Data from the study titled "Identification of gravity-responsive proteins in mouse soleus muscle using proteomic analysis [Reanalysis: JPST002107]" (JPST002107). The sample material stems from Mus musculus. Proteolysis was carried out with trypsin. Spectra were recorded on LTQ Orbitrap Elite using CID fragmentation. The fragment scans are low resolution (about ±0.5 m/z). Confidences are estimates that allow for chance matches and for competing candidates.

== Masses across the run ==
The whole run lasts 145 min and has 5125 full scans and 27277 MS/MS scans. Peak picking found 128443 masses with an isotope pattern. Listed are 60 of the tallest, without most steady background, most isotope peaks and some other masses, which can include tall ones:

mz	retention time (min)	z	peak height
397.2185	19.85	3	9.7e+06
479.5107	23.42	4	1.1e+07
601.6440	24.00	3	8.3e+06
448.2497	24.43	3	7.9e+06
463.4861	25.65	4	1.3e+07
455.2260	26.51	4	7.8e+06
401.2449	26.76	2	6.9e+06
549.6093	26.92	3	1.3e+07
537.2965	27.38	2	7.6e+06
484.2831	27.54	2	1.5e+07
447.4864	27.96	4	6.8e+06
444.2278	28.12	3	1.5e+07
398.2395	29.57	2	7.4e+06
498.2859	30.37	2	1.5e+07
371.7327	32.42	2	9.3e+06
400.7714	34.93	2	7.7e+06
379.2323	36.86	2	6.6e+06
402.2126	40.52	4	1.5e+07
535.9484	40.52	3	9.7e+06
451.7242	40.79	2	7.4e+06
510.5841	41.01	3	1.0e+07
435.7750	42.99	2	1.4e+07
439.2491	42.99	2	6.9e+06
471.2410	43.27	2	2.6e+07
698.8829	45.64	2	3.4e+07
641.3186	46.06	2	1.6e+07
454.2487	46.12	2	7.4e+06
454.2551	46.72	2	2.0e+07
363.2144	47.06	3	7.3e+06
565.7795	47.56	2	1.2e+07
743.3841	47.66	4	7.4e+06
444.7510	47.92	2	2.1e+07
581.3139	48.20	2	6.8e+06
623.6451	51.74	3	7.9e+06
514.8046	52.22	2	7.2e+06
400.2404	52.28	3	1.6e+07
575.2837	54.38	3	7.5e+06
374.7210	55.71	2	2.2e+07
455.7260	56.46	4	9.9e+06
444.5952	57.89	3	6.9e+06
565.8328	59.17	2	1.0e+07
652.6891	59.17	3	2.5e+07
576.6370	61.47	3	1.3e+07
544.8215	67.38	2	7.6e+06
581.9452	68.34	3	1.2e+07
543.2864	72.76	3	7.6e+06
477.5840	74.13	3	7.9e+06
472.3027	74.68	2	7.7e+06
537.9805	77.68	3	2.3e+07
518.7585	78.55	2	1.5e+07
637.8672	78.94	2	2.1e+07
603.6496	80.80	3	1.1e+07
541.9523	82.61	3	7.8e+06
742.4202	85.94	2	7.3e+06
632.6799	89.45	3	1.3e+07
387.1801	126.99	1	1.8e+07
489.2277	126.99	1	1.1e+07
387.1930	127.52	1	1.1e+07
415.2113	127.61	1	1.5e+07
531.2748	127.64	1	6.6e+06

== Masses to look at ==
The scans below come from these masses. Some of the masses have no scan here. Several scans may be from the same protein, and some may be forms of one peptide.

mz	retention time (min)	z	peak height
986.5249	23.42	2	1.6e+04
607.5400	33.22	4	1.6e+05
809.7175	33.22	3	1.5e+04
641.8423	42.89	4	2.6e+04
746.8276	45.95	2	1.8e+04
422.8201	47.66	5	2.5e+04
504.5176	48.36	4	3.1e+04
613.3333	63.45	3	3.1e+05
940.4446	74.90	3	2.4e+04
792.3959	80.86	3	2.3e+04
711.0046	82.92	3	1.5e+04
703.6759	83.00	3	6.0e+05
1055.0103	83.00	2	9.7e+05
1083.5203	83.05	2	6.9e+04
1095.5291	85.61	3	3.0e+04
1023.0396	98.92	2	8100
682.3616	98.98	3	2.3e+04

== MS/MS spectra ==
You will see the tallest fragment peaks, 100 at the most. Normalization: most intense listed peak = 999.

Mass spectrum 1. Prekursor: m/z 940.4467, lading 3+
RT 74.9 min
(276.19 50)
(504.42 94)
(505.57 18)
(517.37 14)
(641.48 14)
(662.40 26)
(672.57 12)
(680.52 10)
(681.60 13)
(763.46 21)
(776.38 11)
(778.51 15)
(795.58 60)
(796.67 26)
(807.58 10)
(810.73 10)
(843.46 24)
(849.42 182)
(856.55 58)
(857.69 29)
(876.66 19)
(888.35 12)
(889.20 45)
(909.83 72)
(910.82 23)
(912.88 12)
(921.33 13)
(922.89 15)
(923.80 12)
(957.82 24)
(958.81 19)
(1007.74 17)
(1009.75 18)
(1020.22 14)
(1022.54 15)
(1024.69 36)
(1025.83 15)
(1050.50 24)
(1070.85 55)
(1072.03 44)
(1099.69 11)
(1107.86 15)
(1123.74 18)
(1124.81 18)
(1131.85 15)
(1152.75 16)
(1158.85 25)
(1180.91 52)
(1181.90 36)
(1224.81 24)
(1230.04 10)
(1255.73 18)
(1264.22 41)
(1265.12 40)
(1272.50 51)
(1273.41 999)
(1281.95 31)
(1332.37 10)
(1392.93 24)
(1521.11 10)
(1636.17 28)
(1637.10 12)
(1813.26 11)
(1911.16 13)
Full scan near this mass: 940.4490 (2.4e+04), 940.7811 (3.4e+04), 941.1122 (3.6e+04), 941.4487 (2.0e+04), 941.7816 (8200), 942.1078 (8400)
Top candidate: [Carbamyl]-MTPSGYTLDQC[Carbamidomethyl]IQTGVDNPGHPFIK (85%) / anything else (15%)
Source protein: Creatine kinase S-type, mitochondrial (Ckmt2, Q6P8J7)
Fragment ions: 504.42 = y4 | 909.83 = y8 | 795.58 = y7 | 1070.85 = y19^2+ | 276.19 = b2 | 1024.69 = y9 | 1281.95 = y12 | 796.67 = y7 isotope | 662.40 = b6-H2O | 1158.85 = b21^2+ | 910.82 = y8 isotope | 763.46 = b7-H2O | 505.57 = y4 isotope | 1025.83 = y9 isotope

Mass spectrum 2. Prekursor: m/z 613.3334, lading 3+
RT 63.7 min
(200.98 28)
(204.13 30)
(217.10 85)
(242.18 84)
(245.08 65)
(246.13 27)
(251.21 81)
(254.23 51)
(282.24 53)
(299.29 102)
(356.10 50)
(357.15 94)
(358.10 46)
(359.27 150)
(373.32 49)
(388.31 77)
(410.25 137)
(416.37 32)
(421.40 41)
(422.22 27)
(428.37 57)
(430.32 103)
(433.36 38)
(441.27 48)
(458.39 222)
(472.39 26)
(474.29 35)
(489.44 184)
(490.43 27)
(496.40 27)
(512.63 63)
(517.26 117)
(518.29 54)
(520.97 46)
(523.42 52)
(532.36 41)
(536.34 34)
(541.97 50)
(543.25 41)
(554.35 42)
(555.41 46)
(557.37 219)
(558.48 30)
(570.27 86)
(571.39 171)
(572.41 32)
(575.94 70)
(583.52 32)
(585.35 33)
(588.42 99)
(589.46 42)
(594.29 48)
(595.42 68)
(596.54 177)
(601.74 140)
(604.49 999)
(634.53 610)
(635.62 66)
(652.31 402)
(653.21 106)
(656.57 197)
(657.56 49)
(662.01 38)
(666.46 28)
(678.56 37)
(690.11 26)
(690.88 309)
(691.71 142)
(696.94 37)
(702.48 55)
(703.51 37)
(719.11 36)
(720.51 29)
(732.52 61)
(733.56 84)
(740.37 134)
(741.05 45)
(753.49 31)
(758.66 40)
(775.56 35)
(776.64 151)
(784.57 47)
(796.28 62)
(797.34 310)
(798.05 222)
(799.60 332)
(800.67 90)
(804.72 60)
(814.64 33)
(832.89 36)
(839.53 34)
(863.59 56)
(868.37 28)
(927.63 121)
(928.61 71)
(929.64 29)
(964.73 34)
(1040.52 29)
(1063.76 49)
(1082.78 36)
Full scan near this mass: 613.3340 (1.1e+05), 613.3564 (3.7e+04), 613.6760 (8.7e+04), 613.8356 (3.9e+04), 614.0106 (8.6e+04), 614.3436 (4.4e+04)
Top candidate: IMNVIGE[Carbamidomethyl]PIDERGPIK (70%) / anything else (30%)
Source protein: ATP synthase F(1) complex catalytic subunit beta, mitochondrial (Atp5f1b, P56480), if the peptide is right
Fragment ions: 634.53 = y11^2+ | 797.34 = y14^2+ | 690.88 = y12^2+ | 458.39 = b4 | 571.39 = b5 | 359.27 = b3 | 740.37 = y13^2+ | 927.63 = y8 | 430.32 = a4 | 357.15 = y3 | 570.27 = y5 or b10^2+ | 217.10 = a2 | 242.18 = y2-H2O | 928.61 = y8 isotope | 245.08 = b2 | 572.41 = b5 isotope

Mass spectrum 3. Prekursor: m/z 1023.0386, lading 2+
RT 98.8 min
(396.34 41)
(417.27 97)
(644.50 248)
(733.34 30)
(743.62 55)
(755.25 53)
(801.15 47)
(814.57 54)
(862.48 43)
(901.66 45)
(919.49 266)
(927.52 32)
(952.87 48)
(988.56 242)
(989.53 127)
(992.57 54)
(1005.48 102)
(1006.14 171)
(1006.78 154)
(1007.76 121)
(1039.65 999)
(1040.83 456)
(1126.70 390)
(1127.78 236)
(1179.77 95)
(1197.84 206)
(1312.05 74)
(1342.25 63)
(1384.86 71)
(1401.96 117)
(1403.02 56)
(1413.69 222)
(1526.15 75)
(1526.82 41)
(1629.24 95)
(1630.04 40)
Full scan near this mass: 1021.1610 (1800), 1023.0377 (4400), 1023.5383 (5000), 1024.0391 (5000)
Top candidate: DFASVLTNASPQAVNLLER (99%)
Source protein: Mitogen-activated protein kinase 12 (Mapk12, O08911)
Fragment ions: 1039.65 = y9 | 1040.83 = y9 isotope | 1126.70 = y10 | 919.49 = b9 | 644.50 = y5 | 988.56 = b10-H2O | 1127.78 = y10 isotope | 1197.84 = y11 | 1006.78 = b10 | 989.53 = b10-H2O isotope | 1007.76 = b10 isotope | 1401.96 = b14 | 417.27 = y3 | 1179.77 = y11-H2O | 1629.24 = b16 | 1526.15 = y14 | 1312.05 = y12 | 1384.86 = b14-NH3 | 1403.02 = b14 isotope | 743.62 = y6 | 814.57 = y7 | 901.66 = b9-H2O | 1630.04 = b16 isotope

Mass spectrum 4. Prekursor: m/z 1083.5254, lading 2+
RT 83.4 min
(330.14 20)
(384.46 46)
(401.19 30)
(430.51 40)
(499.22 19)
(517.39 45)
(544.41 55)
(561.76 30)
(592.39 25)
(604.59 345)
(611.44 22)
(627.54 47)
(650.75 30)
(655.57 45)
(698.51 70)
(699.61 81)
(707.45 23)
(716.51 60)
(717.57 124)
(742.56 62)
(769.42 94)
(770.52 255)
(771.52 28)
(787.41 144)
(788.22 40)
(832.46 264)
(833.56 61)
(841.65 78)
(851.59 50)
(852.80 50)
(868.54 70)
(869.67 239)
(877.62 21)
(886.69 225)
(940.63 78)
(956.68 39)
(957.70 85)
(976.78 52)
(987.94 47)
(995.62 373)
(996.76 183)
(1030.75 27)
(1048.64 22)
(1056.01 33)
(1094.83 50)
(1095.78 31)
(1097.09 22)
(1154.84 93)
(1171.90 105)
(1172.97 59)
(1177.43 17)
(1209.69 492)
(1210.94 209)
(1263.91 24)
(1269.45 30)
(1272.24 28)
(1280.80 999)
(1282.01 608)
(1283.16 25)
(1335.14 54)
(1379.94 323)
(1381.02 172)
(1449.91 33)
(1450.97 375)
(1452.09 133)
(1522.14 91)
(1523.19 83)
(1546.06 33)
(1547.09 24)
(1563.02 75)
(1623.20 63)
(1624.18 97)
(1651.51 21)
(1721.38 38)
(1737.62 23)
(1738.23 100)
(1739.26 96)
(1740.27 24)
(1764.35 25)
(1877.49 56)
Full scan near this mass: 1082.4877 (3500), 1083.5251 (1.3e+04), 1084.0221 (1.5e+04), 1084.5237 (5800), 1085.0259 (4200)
Top candidate: [Carbamidomethyl]-GTGGVDTAAVADVYDISNIDR (50%) / anything else (50%)
Source protein: Creatine kinase S-type, mitochondrial (Ckmt2, Q6P8J7), if the peptide is right
Fragment ions: 1280.80 = y11 | 1209.69 = y10 | 1450.97 = y13 | 995.62 = y8 | 604.59 = y5 | 1379.94 = y12 | 832.46 = y7 | 770.52 = b9-NH3 | 869.67 = y16^2+ | 886.69 = b10 | 996.76 = y8 isotope | 1381.02 = y12 isotope | 787.41 = b9 | 1452.09 = y13 isotope | 717.57 = y6 | 1171.90 = b13 | 1738.23 = y16 | 1739.26 = y16 isotope | 769.42 = b9-H2O | 1522.14 = y14 | 957.70 = b11 | 1523.19 = y14 isotope | 699.61 = y6-H2O | 1563.02 = b16 | 868.54 = b10-H2O | 698.51 = b8-H2O | 1623.20 = y15 | 833.56 = y7 isotope | 716.51 = b8 | 1172.97 = b13 isotope | 544.41 = b6 | 1094.83 = y9 | 627.54 = b7-H2O | 517.39 = y4 | 788.22 = b9 isotope | 1449.91 = b15 | 1095.78 = y9 isotope | 771.52 = b9-NH3 isotope | 1263.91 = y11-NH3

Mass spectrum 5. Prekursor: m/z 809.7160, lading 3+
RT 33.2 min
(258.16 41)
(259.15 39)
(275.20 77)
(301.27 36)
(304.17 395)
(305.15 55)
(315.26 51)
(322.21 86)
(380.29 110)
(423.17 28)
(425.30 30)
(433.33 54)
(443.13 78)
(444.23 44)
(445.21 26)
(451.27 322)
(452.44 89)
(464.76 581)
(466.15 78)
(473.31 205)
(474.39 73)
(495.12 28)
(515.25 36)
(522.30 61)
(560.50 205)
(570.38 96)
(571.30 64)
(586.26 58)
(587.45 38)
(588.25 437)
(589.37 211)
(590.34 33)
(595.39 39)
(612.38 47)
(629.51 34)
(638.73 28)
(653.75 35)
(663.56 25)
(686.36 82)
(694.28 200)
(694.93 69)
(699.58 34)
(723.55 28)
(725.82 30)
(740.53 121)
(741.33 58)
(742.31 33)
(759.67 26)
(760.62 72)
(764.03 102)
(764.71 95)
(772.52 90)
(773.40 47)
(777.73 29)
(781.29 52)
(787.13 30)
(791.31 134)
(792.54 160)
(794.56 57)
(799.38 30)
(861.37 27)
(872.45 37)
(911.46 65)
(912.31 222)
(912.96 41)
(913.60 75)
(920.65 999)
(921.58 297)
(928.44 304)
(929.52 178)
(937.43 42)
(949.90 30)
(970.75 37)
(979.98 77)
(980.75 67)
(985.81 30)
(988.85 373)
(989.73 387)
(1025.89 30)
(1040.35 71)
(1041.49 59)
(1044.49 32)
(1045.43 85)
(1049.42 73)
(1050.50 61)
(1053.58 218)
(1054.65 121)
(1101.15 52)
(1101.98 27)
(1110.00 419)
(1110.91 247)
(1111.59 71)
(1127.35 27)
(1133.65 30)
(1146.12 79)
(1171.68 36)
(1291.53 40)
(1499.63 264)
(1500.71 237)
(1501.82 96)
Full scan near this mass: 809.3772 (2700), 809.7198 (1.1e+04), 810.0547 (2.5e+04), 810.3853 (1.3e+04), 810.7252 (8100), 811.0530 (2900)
Top candidate: HALEHPEPESEQN[Deamidated]GLERPGSGR (90%)
Source protein: Ankyrin repeat domain-containing protein 2 (Ankrd2, Q9WV06)
Fragment ions: 920.65 = y17^2+ | 464.76 = y9^2+ | 588.25 = b5 | 1110.00 = y20^2+ | 304.17 = b3-H2O | 988.85 = y18^2+ | 451.27 = b4 | 928.44 = y9 | 1499.63 = b13 | 1500.71 = b13 isotope | 1053.58 = y19^2+ | 589.37 = b5 isotope | 473.31 = y5 | 694.28 = y13^2+ | 929.52 = y9 isotope | 740.53 = y20^3+ | 764.03 = y21^3+ | 452.44 = b4 isotope | 322.21 = b3 | 474.39 = y5 isotope | 522.30 = y10^2+ | 586.26 = y11^2+ | 1171.68 = y11

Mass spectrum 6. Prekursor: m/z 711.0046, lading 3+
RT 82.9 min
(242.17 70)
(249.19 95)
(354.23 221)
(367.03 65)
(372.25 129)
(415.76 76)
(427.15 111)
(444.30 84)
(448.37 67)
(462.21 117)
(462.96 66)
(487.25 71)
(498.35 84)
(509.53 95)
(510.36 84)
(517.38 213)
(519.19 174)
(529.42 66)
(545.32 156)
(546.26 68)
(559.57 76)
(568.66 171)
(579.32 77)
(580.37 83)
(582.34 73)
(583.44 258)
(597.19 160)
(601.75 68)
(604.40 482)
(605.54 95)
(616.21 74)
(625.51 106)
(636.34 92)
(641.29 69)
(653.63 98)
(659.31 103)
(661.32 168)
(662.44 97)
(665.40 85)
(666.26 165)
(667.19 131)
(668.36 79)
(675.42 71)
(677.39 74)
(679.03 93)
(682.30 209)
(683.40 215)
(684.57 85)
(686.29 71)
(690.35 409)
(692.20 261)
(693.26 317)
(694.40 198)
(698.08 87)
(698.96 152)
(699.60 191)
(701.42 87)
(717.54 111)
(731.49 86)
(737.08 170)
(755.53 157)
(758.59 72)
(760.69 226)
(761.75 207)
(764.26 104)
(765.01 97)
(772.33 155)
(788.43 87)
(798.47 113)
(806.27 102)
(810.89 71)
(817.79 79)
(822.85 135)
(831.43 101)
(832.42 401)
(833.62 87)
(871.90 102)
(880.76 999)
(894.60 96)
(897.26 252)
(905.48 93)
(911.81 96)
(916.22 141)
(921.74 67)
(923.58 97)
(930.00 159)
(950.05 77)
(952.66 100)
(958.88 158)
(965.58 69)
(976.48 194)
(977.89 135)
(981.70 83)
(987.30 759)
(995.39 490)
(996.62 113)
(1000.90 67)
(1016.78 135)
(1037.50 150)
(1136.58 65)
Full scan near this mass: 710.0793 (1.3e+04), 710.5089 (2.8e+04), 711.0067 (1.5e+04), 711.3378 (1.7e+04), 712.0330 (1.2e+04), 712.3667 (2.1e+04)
Top candidate: GTGGVDTAAVADVYDISNIDR with a sodium ion in place of a proton (+21.982 Da) (unlocalised) (90%)
Source protein: Creatine kinase S-type, mitochondrial (Ckmt2, Q6P8J7)
Fragment ions: 880.76 = y16^2+ | 987.30 = y19^2+ | 995.39 = y8 | 604.40 = y5 | 832.42 = y7 | 354.23 = b5-H2O | 517.38 = y4 | 519.19 = b12^2+ | 737.08 = y13^2+ | 930.00 = y17^2+ | 772.33 = y14^2+ | 1037.50 = b12 or y20^2+ | 822.85 = y15^2+ | 372.25 = b5 | 717.54 = y6 | 659.31 = b8 | 605.54 = y5 isotope | 701.42 = y12^2+ | 616.21 = y10^2+ | 487.25 = b6 | 1136.58 = b13

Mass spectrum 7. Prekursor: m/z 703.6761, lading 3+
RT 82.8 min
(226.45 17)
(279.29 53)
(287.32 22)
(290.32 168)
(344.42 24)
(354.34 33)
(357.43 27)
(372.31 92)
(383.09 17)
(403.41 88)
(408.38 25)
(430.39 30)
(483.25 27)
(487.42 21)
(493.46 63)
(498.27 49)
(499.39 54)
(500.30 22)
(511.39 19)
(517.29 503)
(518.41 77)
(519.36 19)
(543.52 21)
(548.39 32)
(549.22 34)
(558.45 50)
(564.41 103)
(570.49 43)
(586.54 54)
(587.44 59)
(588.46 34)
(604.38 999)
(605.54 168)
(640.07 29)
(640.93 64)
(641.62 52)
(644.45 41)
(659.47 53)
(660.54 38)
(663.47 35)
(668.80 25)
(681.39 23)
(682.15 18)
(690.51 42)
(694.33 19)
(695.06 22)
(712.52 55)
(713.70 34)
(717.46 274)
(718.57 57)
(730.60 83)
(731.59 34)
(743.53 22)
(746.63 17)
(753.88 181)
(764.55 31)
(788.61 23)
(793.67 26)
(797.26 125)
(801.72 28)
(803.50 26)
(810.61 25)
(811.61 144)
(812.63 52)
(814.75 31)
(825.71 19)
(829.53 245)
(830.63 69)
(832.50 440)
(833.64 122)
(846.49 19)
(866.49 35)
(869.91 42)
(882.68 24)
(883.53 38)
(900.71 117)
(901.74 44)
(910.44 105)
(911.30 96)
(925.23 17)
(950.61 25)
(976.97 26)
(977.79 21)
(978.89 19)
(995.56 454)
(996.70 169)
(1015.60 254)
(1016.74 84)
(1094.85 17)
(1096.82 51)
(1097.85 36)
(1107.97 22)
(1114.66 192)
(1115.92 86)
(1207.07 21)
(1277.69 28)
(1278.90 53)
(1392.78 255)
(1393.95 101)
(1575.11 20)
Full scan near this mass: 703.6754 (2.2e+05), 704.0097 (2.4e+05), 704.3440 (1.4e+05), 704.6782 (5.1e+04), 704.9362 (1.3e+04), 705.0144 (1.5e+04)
Relative to scan 6, the neutral mass is about 21.99 Da lighter. Recurring here: that scan's b5, b6, b8, y4, y5, y6, y7 and y8. Shifted by that mass, divided by the ion's charge: scan 6's b13 to 1114.66, y12^2+ to 690.51.
Top candidate: GTGGVDTAAVADVYDISNIDR (99%)
Source protein: Creatine kinase S-type, mitochondrial (Ckmt2, Q6P8J7)
Fragment ions: 604.38 = y5 | 517.29 = y4 | 995.56 = y8 | 832.50 = y7 | 717.46 = y6 | 1392.78 = b15 | 1015.60 = b12 | 829.53 = b10 | 1114.66 = b13 | 996.70 = y8 isotope | 290.32 = y2 | 797.26 = b17^2+ | 833.64 = y7 isotope | 900.71 = b11 | 1393.95 = b15 isotope | 372.31 = b5 | 403.41 = y3 | 1016.74 = b12 isotope | 730.60 = b9 | 518.41 = y4 isotope | 830.63 = b10 isotope | 640.93 = y11^2+ | 587.44 = y5-NH3 | 718.57 = y6 isotope | 712.52 = b9-H2O | 659.47 = b8 | 901.74 = b11 isotope | 690.51 = y12^2+ | 731.59 = b9 isotope | 354.34 = b5-H2O | 1277.69 = b14 | 487.42 = b6

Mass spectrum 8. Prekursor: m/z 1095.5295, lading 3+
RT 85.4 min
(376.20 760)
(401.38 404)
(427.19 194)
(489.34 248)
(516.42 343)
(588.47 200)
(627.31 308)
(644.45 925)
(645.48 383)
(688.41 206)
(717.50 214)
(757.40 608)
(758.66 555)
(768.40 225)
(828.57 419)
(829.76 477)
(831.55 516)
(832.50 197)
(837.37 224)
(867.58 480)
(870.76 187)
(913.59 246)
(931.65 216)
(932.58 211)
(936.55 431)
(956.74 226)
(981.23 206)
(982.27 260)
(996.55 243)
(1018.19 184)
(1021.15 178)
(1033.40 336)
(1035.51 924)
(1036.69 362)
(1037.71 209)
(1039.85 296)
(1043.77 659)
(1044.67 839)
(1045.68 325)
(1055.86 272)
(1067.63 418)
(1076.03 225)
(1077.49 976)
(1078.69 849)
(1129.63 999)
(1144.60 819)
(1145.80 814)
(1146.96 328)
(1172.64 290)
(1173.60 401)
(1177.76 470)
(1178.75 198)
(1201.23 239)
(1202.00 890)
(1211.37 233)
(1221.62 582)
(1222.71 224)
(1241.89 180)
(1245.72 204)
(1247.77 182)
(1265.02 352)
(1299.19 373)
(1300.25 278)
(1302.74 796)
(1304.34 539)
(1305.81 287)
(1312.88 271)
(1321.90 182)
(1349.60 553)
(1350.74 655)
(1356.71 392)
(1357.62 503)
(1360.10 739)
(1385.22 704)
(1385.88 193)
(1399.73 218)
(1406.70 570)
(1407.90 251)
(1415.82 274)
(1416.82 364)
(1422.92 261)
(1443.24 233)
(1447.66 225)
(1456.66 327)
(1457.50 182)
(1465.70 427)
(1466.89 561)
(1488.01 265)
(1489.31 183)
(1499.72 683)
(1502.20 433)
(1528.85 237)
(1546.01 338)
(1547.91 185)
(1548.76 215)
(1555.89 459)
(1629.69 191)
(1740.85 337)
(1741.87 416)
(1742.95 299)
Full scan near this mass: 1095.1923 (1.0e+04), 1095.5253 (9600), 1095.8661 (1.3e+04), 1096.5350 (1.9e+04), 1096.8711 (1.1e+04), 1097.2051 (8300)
Top candidate: AVLASMDNEN[Deamidated]MHTPDIGGQGTTSQAIQDIIR (30%) / AVLASMDNENMHTPDIGGQ[Deamidated]GTTSQAIQDIIR (25%) / AVLASMDN[Deamidated]ENMHTPDIGGQGTTSQAIQDIIR (25%) / anything else (20%)
Source protein: Isocitrate dehydrogenase [NAD] subunit gamma 1, mitochondrial (Idh3g, P70404), if the peptide is right
Fragment ions for the leading candidate: 644.45 = y5 | 1144.60 = y10 | 1302.74 = y12 | 1385.22 = b27^2+ | 1043.77 = y9 | 757.40 = y6 | 829.76 = y16^2+ | 1177.76 = y22^2+ | 1555.89 = b30^2+ | 1465.70 = y27^2+ | 828.57 = y7 | 1741.87 = b16 isotope | 401.38 = y3 | 1356.71 = y25^2+ | 645.48 = y5 isotope | 1299.19 = y24^2+ | 1265.02 = b25^2+ | 516.42 = y4 | 1740.85 = b16 | 1415.82 = b13 | 1488.01 = y14 | 913.59 = b9-H2O | 956.74 = y8 | 931.65 = b9 | 1548.76 = y29-H2O^2+ | 688.41 = b7 | 1245.72 = y11 | 870.76 = b16^2+

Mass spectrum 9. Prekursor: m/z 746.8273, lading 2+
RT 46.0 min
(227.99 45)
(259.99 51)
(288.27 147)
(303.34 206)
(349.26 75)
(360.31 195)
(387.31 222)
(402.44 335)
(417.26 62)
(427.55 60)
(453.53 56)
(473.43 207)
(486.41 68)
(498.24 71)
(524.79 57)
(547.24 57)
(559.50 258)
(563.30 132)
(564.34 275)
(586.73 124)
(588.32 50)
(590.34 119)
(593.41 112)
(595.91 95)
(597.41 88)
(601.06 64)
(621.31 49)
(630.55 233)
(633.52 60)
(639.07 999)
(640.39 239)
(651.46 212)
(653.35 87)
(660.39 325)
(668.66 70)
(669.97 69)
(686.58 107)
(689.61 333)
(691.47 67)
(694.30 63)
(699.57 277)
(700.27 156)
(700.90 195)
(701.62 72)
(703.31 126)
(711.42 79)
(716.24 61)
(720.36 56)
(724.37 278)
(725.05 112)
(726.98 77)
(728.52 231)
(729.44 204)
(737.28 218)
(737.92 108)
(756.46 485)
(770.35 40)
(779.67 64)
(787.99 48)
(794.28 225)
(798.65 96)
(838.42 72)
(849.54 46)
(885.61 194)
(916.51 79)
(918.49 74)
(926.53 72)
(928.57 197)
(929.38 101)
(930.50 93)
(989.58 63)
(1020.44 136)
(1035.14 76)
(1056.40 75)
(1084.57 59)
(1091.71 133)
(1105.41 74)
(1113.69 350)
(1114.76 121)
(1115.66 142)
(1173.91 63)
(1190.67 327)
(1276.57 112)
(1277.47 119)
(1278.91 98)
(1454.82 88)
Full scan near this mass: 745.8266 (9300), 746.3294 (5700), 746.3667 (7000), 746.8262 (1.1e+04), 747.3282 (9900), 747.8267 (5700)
Top candidate: [Acetyl]-MEGTM[Oxidation]EGPEAVQR (90%) / [Acetyl]-M[Oxidation]EGTMEGPEAVQR (10%)
Source protein: Ankyrin repeat domain-containing protein 2 (Ankrd2, A0A494B9J0)
Fragment ions for the leading candidate: 756.46 = y7 | 402.44 = y3 | 1190.67 = y11 | 660.39 = y12^2+ | 699.57 = y6 | 794.28 = b7 | 473.43 = y4 | 303.34 = y2 or b2 | 360.31 = b3 | 885.61 = y8 | 1115.66 = y10-H2O | 1020.44 = b9 | 590.34 = b5-H2O | 737.92 = p-H2O^2+ | 595.91 = y11^2+ | 720.36 = b6-NH3

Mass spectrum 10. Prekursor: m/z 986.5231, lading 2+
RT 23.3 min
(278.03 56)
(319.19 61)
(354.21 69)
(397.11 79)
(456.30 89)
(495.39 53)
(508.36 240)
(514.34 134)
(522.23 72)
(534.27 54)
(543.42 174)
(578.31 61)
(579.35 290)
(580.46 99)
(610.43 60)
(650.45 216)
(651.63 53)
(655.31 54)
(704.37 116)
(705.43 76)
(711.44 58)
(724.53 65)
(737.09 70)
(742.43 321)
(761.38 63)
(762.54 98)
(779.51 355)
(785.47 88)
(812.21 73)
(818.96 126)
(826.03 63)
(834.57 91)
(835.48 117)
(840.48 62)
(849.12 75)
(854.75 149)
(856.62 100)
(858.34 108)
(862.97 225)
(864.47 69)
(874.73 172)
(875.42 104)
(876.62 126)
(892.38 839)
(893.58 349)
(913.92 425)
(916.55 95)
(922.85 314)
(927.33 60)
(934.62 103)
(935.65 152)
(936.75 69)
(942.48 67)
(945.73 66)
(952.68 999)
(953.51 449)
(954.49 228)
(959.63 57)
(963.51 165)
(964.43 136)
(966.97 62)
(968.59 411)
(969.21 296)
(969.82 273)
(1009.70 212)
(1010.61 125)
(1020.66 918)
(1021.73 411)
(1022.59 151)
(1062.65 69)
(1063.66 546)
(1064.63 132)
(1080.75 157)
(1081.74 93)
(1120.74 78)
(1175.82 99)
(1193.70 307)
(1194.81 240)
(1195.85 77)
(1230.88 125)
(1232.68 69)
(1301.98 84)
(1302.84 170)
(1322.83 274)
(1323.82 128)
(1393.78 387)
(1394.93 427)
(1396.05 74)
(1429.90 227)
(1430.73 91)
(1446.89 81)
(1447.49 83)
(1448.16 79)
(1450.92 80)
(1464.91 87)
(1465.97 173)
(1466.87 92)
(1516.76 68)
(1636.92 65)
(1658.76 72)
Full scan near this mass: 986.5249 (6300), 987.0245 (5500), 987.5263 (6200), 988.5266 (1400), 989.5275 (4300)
Top candidate: KGQH[Carbamidomethyl]AAEIQPLAQSHATK (60%) / K[Carbamidomethyl]GQHAAEIQPLAQSHATK (10%) / anything else (30%)
Source protein: Myoglobin (Mb, P04247), if the peptide is right
Fragment ions for the leading candidate: 952.68 = y9 | 1020.66 = b9 | 892.38 = b8 | 1063.66 = y10-NH3 | 953.51 = y9 isotope | 1021.73 = b9 isotope | 1393.78 = y13 | 779.51 = b7 | 893.58 = b8 isotope | 742.43 = y7 | 922.85 = y17^2+ | 1193.70 = y11 | 579.35 = b5 | 1322.83 = y12 | 508.36 = b4 | 1194.81 = y11 isotope | 1429.90 = b13 | 650.45 = b6 | 543.42 = y5 | 1080.75 = y10 | 1064.63 = y10-NH3 isotope | 1323.82 = y12 isotope | 1230.88 = b11 | 934.62 = y9-H2O | 580.46 = b5 isotope | 762.54 = b7-NH3 | 1081.74 = y10 isotope | 1430.73 = b13 isotope | 456.30 = y4 | 1464.91 = y14 | 1446.89 = y14-H2O | 1062.65 = y10-H2O | 864.47 = a8 | 1516.76 = b14 | 1636.92 = b15-NH3 | 761.38 = b7-H2O | 319.19 = y3 | 651.63 = b6 isotope

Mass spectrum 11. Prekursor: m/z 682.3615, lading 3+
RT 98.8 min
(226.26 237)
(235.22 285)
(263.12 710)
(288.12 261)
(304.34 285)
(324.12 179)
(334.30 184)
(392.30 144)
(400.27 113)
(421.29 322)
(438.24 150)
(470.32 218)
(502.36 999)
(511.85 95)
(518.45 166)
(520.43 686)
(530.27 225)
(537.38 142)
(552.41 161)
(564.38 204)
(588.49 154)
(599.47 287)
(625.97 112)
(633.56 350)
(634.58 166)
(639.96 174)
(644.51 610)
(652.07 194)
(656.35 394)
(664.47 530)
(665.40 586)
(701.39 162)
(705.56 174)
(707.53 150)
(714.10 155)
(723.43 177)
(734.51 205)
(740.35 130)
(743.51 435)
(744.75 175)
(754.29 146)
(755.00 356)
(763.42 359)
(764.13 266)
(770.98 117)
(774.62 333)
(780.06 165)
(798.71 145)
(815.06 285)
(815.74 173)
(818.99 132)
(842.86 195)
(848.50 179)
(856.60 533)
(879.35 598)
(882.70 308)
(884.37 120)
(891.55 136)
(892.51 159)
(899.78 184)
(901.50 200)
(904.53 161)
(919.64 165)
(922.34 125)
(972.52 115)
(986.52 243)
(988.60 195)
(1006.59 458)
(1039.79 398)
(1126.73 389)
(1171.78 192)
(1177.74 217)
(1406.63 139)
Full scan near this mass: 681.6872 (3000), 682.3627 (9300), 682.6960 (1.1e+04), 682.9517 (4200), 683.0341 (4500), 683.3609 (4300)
Same neutral mass as scan 3, at another charge and at about the same time. The peaks in common include that scan's b9, b10, y5, y6, y9 and y10.
Top candidate: DFASVLTNASPQAVNLLER (99%)
Source protein: Mitogen-activated protein kinase 12 (Mapk12, O08911)
Fragment ions: 502.36 = b5-H2O | 263.12 = b2 | 520.43 = b5 or y9^2+ | 644.51 = y5 | 856.60 = y16^2+ | 1006.59 = b10 | 743.51 = y6 | 1039.79 = y9 | 656.35 = y12^2+ | 1126.73 = y10 | 763.42 = y14^2+ | 633.56 = b6 | 421.29 = b4 | 599.47 = y11^2+ | 235.22 = a2 | 304.34 = y2 | 815.06 = b16^2+ | 530.27 = y4 | 734.51 = b7 | 988.60 = b10-H2O | 652.07 = b13^2+ | 334.30 = b3 | 848.50 = b8 | 634.58 = b6 isotope | 919.64 = b9 | 701.39 = b14^2+ | 552.41 = b11^2+ | 400.27 = y3-NH3

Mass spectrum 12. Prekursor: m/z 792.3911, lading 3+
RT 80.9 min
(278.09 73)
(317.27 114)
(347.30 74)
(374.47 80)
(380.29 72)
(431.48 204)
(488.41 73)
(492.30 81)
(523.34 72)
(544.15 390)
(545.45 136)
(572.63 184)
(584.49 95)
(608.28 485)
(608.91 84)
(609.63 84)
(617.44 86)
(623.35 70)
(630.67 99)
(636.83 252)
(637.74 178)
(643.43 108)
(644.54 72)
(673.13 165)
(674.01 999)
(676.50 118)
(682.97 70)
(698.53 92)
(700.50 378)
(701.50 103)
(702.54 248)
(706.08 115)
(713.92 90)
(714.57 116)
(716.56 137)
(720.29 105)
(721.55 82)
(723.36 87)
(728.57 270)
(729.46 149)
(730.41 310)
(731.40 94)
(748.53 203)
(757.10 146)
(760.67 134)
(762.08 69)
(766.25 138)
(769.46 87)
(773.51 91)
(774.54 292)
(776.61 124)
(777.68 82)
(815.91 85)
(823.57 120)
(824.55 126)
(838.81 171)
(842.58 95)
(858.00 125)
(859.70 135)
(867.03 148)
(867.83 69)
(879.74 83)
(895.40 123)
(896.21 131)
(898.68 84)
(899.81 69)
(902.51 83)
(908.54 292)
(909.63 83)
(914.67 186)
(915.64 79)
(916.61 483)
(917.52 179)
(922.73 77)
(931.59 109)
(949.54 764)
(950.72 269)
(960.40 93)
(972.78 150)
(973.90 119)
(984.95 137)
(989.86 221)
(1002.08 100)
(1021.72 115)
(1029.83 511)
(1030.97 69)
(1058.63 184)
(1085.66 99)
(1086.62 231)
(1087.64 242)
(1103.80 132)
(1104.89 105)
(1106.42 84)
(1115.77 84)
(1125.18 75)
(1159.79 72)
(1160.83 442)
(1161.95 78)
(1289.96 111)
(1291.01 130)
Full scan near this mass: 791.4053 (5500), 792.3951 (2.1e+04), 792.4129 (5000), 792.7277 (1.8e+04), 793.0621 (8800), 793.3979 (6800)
Top candidate: TREGNDLYHEMIE[Carbamidomethyl]SGVINLK (45%) / TREGNDLYHEMIESGVINLK[Carbamidomethyl] (10%) / TREGNDLYHE[Carbamidomethyl]MIESGVINLK (5%) / anything else (40%)
Source protein: ATP synthase F(1) complex catalytic subunit beta, mitochondrial (Atp5f1b, P56480), if the peptide is right
Fragment ions for the leading candidate: 674.01 = b11^2+ | 949.54 = b8 | 1029.83 = y9 | 608.28 = b10^2+ | 916.61 = y8 | 1160.83 = y10 | 544.15 = b9^2+ | 730.41 = y7 or b12^2+ | 950.72 = b8 isotope | 1086.62 = b9 | 1058.63 = b18^2+ or a9 | 917.52 = y8 isotope | 867.03 = b14^2+ | 895.40 = b15^2+ | 823.57 = b13^2+ | 1289.96 = y11 | 931.59 = b8-H2O | 643.43 = y6 | 713.92 = y12^2+ | 769.46 = b7-NH3 | 374.47 = y3 | 1161.95 = y10 isotope | 1030.97 = y9 isotope

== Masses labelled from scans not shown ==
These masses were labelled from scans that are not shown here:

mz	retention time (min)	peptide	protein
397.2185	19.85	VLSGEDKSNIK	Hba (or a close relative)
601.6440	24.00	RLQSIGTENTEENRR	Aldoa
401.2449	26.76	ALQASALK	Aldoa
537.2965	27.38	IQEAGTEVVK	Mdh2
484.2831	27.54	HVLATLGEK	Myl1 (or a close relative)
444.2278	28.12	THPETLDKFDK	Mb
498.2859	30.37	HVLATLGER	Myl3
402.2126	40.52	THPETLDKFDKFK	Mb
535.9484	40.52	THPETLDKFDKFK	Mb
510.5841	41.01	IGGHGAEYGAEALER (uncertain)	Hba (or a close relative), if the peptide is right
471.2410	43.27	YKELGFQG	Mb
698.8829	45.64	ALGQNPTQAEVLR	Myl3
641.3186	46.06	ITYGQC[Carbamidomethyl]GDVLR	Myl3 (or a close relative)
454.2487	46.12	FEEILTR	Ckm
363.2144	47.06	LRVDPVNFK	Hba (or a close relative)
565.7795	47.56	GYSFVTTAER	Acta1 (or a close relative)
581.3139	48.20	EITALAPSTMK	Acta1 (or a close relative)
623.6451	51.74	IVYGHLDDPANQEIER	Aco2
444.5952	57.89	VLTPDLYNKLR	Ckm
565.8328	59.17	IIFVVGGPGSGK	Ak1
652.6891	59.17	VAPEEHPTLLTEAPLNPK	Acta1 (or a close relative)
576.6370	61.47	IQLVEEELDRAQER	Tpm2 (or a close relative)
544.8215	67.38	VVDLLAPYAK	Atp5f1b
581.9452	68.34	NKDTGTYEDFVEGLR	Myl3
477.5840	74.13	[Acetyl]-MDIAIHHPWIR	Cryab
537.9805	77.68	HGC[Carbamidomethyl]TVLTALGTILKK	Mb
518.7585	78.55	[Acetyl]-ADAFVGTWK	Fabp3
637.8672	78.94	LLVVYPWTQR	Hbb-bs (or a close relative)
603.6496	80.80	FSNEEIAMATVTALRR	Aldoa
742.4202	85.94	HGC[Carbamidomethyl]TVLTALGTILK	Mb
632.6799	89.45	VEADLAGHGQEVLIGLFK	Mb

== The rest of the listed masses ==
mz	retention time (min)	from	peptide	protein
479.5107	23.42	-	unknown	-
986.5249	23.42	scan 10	KGQH[Carbamidomethyl]AAEIQPLAQSHATK (uncertain)	Mb, if the peptide is right
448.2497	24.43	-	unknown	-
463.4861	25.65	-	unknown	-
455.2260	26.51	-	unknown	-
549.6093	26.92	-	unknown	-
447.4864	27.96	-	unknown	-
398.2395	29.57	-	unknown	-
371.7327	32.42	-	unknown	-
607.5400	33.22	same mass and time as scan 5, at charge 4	HALEHPEPESEQN[Deamidated]GLERPGSGR	Ankrd2
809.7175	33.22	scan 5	HALEHPEPESEQN[Deamidated]GLERPGSGR	Ankrd2
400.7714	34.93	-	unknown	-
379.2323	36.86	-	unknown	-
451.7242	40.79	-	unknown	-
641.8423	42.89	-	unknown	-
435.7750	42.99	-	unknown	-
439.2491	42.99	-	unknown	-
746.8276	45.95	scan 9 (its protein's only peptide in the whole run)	[Acetyl]-MEGTM[Oxidation]EGPEAVQR (site uncertain)	Ankrd2 (rests on one peptide)
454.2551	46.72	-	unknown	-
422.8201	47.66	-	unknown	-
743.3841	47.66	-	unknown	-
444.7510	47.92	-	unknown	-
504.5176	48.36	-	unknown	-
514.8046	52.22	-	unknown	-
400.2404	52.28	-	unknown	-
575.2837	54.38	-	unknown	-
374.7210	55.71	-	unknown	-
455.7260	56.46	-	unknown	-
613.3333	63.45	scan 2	IMNVIGE[Carbamidomethyl]PIDERGPIK (uncertain)	Atp5f1b, if the peptide is right
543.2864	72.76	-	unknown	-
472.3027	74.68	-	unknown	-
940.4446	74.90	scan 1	[Carbamyl]-MTPSGYTLDQC[Carbamidomethyl]IQTGVDNPGHPFIK	Ckmt2
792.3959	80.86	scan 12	TREGNDLYHEMIE[Carbamidomethyl]SGVINLK (only a guess)	Atp5f1b, if the peptide is right
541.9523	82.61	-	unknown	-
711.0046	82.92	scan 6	GTGGVDTAAVADVYDISNIDR + a sodium ion in place of a proton (+21.982 Da) (site open)	Ckmt2
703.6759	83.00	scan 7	GTGGVDTAAVADVYDISNIDR	Ckmt2
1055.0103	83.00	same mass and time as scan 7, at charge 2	GTGGVDTAAVADVYDISNIDR	Ckmt2
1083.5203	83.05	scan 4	[Carbamidomethyl]-GTGGVDTAAVADVYDISNIDR (only a guess)	Ckmt2, if the peptide is right
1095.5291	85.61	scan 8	AVLASMDNEN[Deamidated]MHTPDIGGQGTTSQAIQDIIR (only a guess)	Idh3g, if the peptide is right
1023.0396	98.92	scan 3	DFASVLTNASPQAVNLLER	Mapk12
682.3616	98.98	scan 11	DFASVLTNASPQAVNLLER	Mapk12
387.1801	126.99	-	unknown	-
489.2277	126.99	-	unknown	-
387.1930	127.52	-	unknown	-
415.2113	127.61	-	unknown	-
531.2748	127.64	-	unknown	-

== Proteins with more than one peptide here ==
- Scans 1, 6 and 7: 2 peptides of Creatine kinase S-type, mitochondrial (Ckmt2, Q6P8J7). These scans cover residues 80-104 and 355-375 of its 419 residues. Scan 4 may belong here too.